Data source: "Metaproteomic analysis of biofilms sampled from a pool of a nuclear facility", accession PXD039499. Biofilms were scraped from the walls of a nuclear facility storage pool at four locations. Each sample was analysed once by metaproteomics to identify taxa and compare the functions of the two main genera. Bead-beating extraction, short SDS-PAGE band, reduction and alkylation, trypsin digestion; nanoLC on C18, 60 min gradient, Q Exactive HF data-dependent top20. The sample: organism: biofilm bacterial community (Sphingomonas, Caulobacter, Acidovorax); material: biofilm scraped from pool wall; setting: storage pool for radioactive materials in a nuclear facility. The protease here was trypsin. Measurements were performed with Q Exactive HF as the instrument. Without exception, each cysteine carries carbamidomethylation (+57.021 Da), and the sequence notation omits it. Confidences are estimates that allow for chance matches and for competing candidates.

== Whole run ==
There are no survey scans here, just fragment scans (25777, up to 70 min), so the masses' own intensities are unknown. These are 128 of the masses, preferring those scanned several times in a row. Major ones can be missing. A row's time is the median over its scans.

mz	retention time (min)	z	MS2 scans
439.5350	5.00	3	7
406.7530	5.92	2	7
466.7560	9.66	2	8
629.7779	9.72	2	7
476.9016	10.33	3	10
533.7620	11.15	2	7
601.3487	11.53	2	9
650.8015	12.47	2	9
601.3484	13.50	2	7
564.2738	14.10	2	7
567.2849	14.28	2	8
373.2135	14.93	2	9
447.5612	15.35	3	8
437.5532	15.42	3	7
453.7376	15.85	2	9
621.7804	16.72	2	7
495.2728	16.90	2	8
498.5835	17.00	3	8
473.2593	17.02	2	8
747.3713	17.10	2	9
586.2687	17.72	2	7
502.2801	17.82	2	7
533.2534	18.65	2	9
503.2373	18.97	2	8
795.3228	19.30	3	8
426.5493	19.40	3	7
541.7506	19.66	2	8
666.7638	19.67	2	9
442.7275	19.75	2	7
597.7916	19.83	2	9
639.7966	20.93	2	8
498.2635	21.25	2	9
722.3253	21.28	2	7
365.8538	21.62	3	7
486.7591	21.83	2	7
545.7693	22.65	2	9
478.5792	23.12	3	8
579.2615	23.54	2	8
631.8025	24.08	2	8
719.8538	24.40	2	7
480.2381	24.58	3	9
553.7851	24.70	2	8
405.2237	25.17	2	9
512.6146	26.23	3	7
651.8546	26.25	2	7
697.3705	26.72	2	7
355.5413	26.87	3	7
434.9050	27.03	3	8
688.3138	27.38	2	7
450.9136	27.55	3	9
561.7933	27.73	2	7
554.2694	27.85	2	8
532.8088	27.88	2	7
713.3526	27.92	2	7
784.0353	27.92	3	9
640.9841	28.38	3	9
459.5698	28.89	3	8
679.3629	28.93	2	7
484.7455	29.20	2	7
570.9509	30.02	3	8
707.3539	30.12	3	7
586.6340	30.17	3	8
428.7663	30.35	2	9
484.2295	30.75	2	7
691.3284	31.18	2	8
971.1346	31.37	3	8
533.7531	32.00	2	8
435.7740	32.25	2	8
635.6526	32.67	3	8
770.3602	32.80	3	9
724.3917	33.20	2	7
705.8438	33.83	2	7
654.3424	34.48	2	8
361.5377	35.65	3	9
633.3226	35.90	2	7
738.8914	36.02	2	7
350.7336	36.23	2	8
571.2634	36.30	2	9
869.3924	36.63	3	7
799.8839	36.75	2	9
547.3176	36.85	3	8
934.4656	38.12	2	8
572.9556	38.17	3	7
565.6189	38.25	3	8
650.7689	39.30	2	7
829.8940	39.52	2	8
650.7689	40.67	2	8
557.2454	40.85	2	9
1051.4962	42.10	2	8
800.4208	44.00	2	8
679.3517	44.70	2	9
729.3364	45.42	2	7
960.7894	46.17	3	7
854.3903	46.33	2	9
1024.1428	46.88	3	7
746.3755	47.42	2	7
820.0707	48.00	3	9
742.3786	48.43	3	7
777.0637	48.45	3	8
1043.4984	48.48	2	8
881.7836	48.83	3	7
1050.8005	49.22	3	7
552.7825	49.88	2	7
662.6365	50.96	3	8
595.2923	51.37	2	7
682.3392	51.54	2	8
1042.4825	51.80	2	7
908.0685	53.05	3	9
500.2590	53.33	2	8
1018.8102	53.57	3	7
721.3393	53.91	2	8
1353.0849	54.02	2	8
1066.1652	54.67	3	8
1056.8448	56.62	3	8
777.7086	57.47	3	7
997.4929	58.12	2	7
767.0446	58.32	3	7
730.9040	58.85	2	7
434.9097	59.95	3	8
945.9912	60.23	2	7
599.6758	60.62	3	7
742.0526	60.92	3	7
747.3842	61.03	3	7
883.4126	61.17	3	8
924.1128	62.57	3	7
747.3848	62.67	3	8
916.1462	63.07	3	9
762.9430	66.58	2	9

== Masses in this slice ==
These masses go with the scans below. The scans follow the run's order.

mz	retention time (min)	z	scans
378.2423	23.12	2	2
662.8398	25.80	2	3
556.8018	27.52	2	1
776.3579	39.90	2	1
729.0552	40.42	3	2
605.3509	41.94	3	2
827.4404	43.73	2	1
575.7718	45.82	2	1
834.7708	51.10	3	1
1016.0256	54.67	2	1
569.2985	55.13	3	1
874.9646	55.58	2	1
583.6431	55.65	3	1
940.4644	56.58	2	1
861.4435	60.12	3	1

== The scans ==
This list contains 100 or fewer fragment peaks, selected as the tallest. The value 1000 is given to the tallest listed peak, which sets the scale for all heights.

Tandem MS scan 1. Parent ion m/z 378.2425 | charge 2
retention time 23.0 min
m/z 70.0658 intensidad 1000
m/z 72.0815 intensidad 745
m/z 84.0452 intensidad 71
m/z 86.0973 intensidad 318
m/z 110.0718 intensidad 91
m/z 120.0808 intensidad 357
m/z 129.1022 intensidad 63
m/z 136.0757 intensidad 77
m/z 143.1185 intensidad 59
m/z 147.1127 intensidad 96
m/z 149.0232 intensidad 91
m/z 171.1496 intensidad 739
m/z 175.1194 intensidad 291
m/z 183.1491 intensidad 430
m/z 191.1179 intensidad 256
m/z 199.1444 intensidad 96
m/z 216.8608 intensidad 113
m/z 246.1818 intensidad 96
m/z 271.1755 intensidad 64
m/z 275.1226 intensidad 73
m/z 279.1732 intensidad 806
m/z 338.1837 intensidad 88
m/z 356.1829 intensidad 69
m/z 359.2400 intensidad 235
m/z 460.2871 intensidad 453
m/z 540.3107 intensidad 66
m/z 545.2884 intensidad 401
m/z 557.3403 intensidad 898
Explained peaks: {"y1 +R": 175.12, "y3 +AL": 359.24, "y4 +T": 460.29, "y5 +P": 557.34, "y5 2+": 279.17, "b2 +VV": 199.14, "y2-NH3": 271.18, "y5-NH3": 540.31, "a2": 171.15, "imm. P": 70.07, "imm. V": 72.08, "imm. L/I": 86.10}
Best hit: VVPTALR
Assignment confidence: probable, 95%

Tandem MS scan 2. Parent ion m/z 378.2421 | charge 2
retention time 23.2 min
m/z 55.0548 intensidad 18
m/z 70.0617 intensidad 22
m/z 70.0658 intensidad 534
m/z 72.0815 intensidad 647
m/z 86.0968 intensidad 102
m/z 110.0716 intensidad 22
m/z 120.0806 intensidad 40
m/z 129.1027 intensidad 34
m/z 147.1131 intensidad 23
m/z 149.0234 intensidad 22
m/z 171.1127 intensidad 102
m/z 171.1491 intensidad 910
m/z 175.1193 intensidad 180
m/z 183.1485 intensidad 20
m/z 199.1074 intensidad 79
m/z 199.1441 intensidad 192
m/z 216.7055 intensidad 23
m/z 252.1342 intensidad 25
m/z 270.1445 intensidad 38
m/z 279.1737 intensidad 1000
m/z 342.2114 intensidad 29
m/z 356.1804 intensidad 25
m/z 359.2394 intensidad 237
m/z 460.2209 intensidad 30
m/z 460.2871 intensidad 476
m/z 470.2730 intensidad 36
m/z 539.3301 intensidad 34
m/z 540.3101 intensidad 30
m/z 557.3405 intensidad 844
The same precursor as scan 1 and at about the same time. The peaks in common include scan 1's b2, y1, y3, y4, y5 and y5 2+.
Explained peaks: {"y1 +R": 175.12, "y3 +AL": 359.24, "y4 +T": 460.29, "y5 +P": 557.34, "y5 2+": 279.17, "b2 +VV": 199.14, "y3-NH3": 342.21, "y5-H2O": 539.33, "y5-NH3": 540.31, "a2": 171.15, "PT-CO internal": 171.11, "PT internal": 199.11, "PTA-H2O internal": 252.13, "PTA internal": 270.14, "imm. P": 70.07, "imm. V": 72.08, "imm. L/I": 86.10}
Best hit: VVPTALR
Assignment confidence: probable, 95%

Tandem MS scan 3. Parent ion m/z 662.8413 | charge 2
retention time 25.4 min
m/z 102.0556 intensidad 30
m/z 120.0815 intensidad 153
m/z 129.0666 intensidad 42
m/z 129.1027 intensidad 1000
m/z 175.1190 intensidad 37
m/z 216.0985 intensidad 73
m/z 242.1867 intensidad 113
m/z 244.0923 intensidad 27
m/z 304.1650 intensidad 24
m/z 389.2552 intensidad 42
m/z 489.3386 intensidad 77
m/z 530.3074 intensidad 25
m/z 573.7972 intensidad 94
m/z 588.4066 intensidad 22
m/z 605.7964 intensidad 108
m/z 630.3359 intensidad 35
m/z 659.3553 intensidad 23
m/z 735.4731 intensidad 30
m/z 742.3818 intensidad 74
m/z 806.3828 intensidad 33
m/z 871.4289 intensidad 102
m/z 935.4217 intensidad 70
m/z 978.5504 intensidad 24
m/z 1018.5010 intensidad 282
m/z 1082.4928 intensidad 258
Explained peaks: -
Best hit: unidentified
A peptide near this m/z would explain some peaks: IKFEM(ox)EQNLR/2 at m/z 662.34, with y1 175.12, b2 242.19, b3 389.26, y4 530.31, y6 806.38, y7 935.42, y8 1082.49

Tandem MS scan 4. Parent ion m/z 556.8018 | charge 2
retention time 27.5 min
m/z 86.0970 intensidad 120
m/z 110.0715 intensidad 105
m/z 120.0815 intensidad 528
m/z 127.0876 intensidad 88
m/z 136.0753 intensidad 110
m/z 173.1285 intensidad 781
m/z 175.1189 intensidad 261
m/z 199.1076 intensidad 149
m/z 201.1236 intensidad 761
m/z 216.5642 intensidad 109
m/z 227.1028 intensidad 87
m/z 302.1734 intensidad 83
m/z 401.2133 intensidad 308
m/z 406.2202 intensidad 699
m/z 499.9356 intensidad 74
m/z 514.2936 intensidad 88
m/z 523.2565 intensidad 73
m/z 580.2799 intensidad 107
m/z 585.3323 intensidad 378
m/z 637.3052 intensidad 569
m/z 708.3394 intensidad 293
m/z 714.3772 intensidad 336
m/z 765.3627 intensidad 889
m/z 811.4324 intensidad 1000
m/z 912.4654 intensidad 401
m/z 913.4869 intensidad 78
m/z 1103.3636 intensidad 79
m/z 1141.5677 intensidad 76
Explained peaks: {"y1 +R": 175.12, "y3 +PE": 401.21, "y4 +L": 514.29, "y5 +A": 585.33, "y6 +E": 714.38, "y7 +P": 811.43, "y7 2+": 406.22, "y8 +T": 912.47, "b2 +TV": 201.12, "b3 +T": 302.17, "a2": 173.13, "TP internal": 199.11, "PE internal": 227.10, "imm. L/I": 86.10}
Best hit: TVTPEALPER
Assignment confidence: secure, 99%

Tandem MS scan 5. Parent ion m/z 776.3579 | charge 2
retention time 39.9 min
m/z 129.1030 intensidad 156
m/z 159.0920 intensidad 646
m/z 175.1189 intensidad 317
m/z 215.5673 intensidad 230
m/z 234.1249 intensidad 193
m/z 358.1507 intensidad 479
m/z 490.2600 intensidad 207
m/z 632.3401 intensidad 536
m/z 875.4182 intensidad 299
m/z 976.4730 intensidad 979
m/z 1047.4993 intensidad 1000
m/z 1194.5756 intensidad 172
Explained peaks: {"y1 +R": 175.12, "y4 +TVD": 490.26, "y6 +AA": 632.34, "y8 +NE": 875.42, "y9 +T": 976.47, "y10 +A": 1047.50, "y11 +F": 1194.58, "b3 +WGN": 358.15, "imm. W": 159.09}
Best hit: WGNFATNEAATVDR
Assignment confidence: probable, 90%

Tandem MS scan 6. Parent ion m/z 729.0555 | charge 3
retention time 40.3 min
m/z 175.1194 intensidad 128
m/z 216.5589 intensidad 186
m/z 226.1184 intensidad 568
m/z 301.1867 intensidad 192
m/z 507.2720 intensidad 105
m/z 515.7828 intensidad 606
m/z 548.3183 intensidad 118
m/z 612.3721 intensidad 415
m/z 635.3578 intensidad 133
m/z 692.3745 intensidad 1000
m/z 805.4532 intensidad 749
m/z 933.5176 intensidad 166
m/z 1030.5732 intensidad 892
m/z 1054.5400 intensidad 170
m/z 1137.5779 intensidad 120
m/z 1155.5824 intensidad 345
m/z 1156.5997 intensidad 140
Explained peaks: {"y1 +R": 175.12, "y4 +PIY": 548.32, "y5 +S": 635.36, "y6 +G": 692.37, "y7 +L": 805.45, "y8 +Q": 933.52, "y9 +P": 1030.57, "y9 2+": 515.78, "b6": 612.37, "b10": 1054.54, "b11 +T": 1155.58, "y9-NH3 2+": 507.27, "b11-H2O": 1137.58, "PQ internal": 226.12}
Best hit: KVVVGEPDTETPQLGSPIYR
Assignment confidence: probable, 90%

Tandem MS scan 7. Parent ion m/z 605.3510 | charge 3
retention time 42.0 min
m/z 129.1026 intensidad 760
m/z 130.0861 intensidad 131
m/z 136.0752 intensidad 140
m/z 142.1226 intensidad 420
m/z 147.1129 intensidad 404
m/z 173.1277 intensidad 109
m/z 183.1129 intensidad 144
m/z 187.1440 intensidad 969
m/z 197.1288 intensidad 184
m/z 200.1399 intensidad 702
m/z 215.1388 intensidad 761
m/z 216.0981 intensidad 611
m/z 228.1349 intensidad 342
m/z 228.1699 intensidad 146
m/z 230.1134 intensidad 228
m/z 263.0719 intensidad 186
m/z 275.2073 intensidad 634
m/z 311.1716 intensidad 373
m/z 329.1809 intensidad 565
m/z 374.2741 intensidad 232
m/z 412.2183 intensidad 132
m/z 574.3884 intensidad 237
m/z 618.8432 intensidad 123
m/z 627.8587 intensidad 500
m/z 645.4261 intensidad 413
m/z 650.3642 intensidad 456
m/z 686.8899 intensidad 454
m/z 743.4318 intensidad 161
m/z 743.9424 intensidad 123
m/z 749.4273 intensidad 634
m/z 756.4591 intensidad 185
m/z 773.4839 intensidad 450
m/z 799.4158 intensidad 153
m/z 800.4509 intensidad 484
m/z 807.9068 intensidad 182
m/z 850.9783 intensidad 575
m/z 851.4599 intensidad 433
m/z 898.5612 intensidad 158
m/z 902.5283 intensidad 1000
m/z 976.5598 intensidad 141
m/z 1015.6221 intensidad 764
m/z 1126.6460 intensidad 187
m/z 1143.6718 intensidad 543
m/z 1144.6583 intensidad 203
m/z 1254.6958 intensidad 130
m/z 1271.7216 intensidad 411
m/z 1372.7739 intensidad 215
Explained peaks: {"y1 +K": 147.11, "y2 +K": 275.21, "y3 +V": 374.27, "y5 +SI": 574.39, "y6 +A": 645.43, "y7 +Q": 773.48, "y8 +E": 902.53, "y9 +L": 1015.62, "y10 +Q": 1143.67, "y11 +Q": 1271.72, "y12 +T": 1372.77, "y12 2+": 686.89, "y13 2+ +L": 743.43, "y14 2+ +N": 800.45, "y15 2+ +T": 850.98, "b2 +IT": 215.14, "b3 +N": 329.18, "b7": 799.42, "y1-H2O": 129.10, "y1-NH3": 130.09, "y7-NH3": 756.46, "y10-NH3": 1126.65, "y11-NH3": 1254.70, "y11-NH3 2+": 627.86, "b2-H2O": 197.13, "b3-H2O": 311.17, "a2": 187.14, "NL-CO internal": 200.14, "TN internal": 216.10, "NL internal": 228.13, "VK internal": 228.17, "TQ internal": 230.11}
Best hit: ITNLTQQLEQASIVKK
Assignment confidence: secure, 99%

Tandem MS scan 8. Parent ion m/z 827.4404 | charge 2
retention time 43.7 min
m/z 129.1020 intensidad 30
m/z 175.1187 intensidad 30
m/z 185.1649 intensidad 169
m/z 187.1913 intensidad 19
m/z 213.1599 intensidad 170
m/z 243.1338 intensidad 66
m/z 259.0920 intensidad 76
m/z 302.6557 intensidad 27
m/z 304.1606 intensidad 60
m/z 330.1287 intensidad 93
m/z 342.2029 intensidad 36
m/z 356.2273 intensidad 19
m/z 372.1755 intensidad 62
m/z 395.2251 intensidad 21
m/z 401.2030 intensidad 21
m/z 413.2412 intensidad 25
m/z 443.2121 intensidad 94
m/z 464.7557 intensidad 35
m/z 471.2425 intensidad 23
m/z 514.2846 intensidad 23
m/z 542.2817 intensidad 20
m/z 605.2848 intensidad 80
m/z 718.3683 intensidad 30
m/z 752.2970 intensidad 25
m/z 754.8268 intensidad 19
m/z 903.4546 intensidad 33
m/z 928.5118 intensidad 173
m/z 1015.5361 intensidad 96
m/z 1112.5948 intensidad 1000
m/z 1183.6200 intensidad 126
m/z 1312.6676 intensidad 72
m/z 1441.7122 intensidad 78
Explained peaks: {"y1 +R": 175.12, "y2 +E": 304.16, "y5 +TAE": 605.28, "y6 +I": 718.37, "y8 +PI": 928.51, "y8 2+": 464.76, "y9 +S": 1015.54, "y10 +P": 1112.59, "y11 +A": 1183.62, "y12 +E": 1312.67, "y13 +E": 1441.71, "b2 +VL": 213.16, "b3 +E": 342.20, "b4 +E": 471.24, "b5 +A": 542.28, "a2": 185.16, "a5": 514.28, "LE internal": 243.13, "EE internal": 259.09, "EEA internal": 330.13, "LEE internal": 372.18, "PSPI internal": 395.23, "LEEA internal": 443.21}
Best hit: VLEEAPSPIITAEER
Assignment confidence: secure, 99%

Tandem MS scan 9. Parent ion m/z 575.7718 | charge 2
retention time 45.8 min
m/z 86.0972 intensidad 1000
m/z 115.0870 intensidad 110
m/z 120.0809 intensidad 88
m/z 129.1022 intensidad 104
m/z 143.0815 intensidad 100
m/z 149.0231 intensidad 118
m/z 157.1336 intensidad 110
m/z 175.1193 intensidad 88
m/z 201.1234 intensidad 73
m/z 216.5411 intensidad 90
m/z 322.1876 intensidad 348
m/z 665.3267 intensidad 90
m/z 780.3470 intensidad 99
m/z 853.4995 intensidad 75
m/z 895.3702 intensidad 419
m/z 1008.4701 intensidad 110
Explained peaks: {"y1 +R": 175.12, "y2 +F": 322.19, "y5 +DLD": 665.33, "y6 +D": 780.35, "y8 +LD": 1008.47, "b2 +AA": 143.08, "a2": 115.09, "imm. L/I": 86.10, "imm. F": 120.08}
Best hit: AALDDDLDFR
Assignment confidence: secure, 99%

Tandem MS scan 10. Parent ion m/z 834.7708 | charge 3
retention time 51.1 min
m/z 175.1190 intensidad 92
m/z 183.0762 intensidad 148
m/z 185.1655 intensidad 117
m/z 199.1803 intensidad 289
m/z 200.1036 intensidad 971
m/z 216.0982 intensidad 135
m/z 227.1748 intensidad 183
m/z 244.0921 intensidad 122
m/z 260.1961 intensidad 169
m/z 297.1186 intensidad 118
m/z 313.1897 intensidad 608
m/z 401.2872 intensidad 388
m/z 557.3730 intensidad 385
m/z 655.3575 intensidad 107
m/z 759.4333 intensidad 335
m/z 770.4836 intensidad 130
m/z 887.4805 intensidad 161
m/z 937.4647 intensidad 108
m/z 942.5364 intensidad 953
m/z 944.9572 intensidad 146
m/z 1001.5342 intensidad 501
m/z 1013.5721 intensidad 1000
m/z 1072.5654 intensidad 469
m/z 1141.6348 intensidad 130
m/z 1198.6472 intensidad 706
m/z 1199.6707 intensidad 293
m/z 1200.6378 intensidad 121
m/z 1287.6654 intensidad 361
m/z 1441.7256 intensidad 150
Explained peaks: {"y2 +LK": 260.20, "y7": 759.43, "y8 +Q": 887.48, "y9 +N": 1001.53, "y10 +A": 1072.57, "y11 +Q": 1200.64, "y12 +S": 1287.67, "b2 +AQ": 200.10, "b3 +I": 313.19, "b2-NH3": 183.08, "SQ internal": 216.10}
Best hit: AQILSQASTAMLSQANQSQQGVLK
Assignment confidence: probable, 90%
Further peaks fit a co-eluting peptide: LLDQGQAGDNVGVLLR/2 at m/z 834.46, with y1 175.12, b2 227.17, y3 401.29, y5 557.37, y7 770.48, y9 942.54, y10 1013.57, y11 1141.63, y12 1198.65, y14 1441.73

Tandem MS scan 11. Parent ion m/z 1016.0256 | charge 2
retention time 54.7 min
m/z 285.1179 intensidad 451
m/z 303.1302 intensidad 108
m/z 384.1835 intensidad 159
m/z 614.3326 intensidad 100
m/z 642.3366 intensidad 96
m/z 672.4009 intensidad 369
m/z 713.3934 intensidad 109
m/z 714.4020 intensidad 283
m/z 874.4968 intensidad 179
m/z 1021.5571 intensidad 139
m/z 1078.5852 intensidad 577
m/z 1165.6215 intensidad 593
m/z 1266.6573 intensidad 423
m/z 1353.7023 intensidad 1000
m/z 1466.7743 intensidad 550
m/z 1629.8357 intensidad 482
Explained peaks: {"y6": 672.40, "y8 +TT": 874.50, "y9 +F": 1021.56, "y10 +G": 1078.59, "y11 +S": 1165.62, "y12 +T": 1266.66, "y13 +S": 1353.70, "y14 +L": 1466.77, "y15 +Y": 1629.84, "b3 +SNT": 303.13, "b3-H2O": 285.12, "b4-H2O": 384.18}
Best hit: SNTVYLSTSGFTTPTVLSR
Assignment confidence: secure, 99%

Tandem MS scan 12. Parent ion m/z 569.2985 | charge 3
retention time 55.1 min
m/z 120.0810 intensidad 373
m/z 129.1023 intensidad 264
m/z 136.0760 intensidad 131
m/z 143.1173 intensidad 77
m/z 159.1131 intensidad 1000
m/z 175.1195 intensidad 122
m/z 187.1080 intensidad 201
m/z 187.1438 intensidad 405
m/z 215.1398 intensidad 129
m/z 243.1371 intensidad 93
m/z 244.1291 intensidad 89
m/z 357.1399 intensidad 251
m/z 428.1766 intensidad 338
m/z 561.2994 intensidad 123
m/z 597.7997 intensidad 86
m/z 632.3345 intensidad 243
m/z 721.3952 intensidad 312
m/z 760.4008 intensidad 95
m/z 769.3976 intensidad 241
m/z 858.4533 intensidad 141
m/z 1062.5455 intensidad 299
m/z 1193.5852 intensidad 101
Explained peaks: {"y1 +R": 175.12, "y6": 721.40, "y7 +H": 858.45, "y9 +GF": 1062.55, "y10 +M": 1193.59, "y14 2+": 760.40, "b2 +SV": 187.11, "b3 +G": 244.13, "a2": 159.11, "imm. F": 120.08}
Best hit: SVGLGVMGFHSFLQAR
Assignment confidence: probable, 90%

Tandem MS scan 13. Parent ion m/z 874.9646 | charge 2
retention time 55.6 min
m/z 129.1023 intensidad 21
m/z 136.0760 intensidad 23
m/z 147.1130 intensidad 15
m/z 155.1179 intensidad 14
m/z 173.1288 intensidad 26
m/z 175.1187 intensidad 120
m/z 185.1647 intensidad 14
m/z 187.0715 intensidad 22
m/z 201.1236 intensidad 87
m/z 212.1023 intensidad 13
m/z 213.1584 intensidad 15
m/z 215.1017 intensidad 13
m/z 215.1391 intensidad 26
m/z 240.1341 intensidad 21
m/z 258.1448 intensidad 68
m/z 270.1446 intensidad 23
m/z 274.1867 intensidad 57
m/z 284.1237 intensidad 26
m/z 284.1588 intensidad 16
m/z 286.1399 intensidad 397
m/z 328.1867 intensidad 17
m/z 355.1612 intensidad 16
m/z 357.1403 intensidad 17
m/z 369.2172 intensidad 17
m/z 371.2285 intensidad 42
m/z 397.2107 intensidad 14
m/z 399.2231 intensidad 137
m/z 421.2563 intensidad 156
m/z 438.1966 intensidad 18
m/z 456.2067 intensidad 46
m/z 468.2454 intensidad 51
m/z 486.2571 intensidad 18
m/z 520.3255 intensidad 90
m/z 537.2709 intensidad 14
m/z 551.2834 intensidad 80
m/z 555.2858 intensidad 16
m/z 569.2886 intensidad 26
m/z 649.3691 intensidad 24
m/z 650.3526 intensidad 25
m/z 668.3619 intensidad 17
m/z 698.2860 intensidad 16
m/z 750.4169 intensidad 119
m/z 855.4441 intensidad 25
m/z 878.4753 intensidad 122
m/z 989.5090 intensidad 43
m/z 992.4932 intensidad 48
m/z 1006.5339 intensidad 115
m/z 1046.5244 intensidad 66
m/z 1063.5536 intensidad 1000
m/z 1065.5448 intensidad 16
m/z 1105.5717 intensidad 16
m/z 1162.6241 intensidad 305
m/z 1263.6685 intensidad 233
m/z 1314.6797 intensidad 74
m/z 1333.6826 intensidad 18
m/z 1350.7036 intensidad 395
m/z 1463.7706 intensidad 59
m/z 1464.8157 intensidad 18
Explained peaks: {"y1 +R": 175.12, "y2 +V": 274.19, "y3 +F": 421.26, "y4 +V": 520.33, "y5 +E": 649.37, "y6 +T": 750.42, "y7 +Q": 878.48, "y8 +Q": 1006.53, "y9 +G": 1063.55, "y10 +V": 1162.62, "y11 +T": 1263.67, "y12 +S": 1350.70, "b2 +AD": 187.07, "b3 +V": 286.14, "b4 +L": 399.22, "b5 +S": 486.26, "y8-NH3": 989.51, "y9-NH3": 1046.52, "y12-NH3": 1333.68, "b5-H2O": 468.25, "b6-H2O": 569.29, "b7-H2O": 668.36, "a3": 258.14, "a4": 371.23, "LS-CO internal": 173.13, "VL-CO internal": 185.16, "LS internal": 201.12, "VL internal": 213.16, "DV internal": 215.10, "DVL internal": 328.19}
Best hit: ADVLSTVGQQTEVFVR
Assignment confidence: secure, 99%

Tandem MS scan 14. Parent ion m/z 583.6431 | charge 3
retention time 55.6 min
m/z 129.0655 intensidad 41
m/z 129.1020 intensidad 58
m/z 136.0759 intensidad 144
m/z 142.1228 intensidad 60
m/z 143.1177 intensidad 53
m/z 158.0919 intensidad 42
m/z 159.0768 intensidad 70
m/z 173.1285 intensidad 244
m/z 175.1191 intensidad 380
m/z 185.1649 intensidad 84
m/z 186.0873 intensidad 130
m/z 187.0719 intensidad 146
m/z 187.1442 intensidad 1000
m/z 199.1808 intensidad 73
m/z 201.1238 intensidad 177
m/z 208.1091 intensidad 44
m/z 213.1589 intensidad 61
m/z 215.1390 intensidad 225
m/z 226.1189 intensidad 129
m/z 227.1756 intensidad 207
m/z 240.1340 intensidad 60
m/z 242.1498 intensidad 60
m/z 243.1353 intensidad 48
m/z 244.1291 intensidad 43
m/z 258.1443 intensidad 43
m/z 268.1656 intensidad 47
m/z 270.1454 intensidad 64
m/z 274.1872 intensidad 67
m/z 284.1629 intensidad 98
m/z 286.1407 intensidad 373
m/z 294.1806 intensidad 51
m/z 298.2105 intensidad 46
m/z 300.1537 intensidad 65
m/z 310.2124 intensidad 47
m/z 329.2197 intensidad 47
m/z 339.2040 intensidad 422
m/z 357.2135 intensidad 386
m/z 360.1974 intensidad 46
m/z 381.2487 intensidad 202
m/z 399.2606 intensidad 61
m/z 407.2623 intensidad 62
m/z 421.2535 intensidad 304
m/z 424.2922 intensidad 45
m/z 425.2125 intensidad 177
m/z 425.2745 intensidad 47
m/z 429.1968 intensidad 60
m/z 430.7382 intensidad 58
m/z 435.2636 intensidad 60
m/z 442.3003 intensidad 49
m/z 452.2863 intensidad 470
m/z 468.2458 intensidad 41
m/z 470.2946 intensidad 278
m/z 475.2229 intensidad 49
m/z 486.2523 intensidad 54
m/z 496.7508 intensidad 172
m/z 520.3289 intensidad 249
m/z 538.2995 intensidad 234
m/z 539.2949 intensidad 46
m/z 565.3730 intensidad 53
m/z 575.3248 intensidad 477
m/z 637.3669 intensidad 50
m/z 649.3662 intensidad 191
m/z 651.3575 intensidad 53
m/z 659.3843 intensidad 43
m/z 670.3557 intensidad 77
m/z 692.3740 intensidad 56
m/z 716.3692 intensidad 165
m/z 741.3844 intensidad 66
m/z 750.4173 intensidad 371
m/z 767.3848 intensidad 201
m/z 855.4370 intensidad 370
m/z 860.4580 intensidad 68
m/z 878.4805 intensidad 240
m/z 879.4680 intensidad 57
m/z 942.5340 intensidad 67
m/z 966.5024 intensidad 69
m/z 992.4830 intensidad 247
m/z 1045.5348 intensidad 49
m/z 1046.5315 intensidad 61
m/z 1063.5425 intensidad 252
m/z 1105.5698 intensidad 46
Same neutral mass as scan 13, in a different charge state and at about the same time. Recurring here: scan 13's y1, y2, y3, y4, y5, y6, y7 and y9.
Explained peaks: {"y1 +R": 175.12, "y2 +V": 274.19, "y3 +F": 421.25, "y4 +V": 520.33, "y5 +E": 649.37, "y6 +T": 750.42, "y7 +Q": 878.48, "y9 +GQ": 1063.54, "b2 +AD": 187.07, "b3 +V": 286.14, "b5 +LS": 486.25, "y1-NH3": 158.09, "y7-H2O": 860.46, "y7-H2O 2+": 430.74, "y9-H2O": 1045.53, "y9-NH3": 1046.53, "b5-H2O": 468.25, "a2": 159.08, "a3": 258.14}
Best hit: ADVLSTVGQQTEVFVR
Assignment confidence: secure, 99%

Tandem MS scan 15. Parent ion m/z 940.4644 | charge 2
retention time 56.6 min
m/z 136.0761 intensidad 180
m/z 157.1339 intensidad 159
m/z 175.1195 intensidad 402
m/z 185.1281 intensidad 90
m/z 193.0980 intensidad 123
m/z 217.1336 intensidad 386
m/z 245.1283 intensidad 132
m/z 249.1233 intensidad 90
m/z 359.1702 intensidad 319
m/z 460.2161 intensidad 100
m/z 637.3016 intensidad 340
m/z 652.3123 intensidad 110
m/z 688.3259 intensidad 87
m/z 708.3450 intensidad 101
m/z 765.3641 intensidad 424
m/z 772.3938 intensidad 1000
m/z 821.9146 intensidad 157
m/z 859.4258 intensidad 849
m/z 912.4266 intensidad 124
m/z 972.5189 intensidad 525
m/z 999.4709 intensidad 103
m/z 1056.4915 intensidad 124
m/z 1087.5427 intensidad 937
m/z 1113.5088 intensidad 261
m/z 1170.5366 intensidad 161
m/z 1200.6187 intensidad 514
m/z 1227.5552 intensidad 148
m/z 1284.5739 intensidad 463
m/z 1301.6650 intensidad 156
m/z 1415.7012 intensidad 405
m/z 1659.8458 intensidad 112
Explained peaks: {"y1 +R": 175.12, "y7": 772.39, "y8 +S": 859.43, "y9 +L": 972.52, "y10 +D": 1087.54, "y11 +L": 1200.62, "y12 +T": 1301.67, "y13 +N": 1415.70, "y15 +PF": 1659.85, "y15-NH3 2+": 821.91, "a2": 193.10, "PF-CO internal": 217.13, "PF internal": 245.13, "PFN internal": 359.17, "PFNT internal": 460.22, "PFNTLD internal": 688.33, "imm. Y": 136.08}
Best hit: GYPFNTLDLSPSGLQDR
Assignment confidence: secure, 99%

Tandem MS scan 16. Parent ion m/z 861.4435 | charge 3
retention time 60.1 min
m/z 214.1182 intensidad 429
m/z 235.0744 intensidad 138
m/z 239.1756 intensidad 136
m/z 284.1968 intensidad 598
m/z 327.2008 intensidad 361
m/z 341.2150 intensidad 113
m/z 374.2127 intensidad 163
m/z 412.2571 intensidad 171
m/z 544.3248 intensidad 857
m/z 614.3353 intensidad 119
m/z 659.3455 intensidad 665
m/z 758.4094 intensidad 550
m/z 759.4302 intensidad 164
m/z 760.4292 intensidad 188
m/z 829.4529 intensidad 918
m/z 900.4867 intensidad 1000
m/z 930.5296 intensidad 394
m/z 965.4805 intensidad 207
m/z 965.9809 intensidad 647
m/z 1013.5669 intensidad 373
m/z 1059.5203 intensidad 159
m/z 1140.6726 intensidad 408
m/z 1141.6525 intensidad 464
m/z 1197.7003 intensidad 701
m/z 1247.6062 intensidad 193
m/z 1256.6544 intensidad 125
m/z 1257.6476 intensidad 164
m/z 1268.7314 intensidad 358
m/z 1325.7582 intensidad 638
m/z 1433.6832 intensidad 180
Explained peaks: {"y3 +AQR": 374.21, "y5 +GI": 544.32, "y6 +D": 659.35, "y7 +V": 758.41, "y8 +A": 829.45, "y9 +A": 900.49, "y10 +L": 1013.57, "y13 +DGA": 1256.65, "b2 +VN": 214.12, "b3 +L": 327.20, "b5 +WT": 614.34, "y13 isotope": 1257.65}
Best hit: VNLWTGASTGPELDGALAAVDGIAQR
Assignment confidence: probable, 90%

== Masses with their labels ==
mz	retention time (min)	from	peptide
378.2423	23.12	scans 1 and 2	VVPTALR
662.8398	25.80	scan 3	not assigned
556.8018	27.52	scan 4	TVTPEALPER
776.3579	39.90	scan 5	WGNFATNEAATVDR
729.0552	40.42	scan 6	KVVVGEPDTETPQLGSPIYR
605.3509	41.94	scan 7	ITNLTQQLEQASIVKK
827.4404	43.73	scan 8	VLEEAPSPIITAEER
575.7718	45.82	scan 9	AALDDDLDFR
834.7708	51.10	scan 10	AQILSQASTAMLSQANQSQQGVLK
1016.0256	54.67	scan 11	SNTVYLSTSGFTTPTVLSR
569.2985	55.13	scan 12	SVGLGVMGFHSFLQAR
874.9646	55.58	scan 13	ADVLSTVGQQTEVFVR
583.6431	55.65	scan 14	ADVLSTVGQQTEVFVR
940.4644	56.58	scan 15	GYPFNTLDLSPSGLQDR
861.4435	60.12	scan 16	VNLWTGASTGPELDGALAAVDGIAQR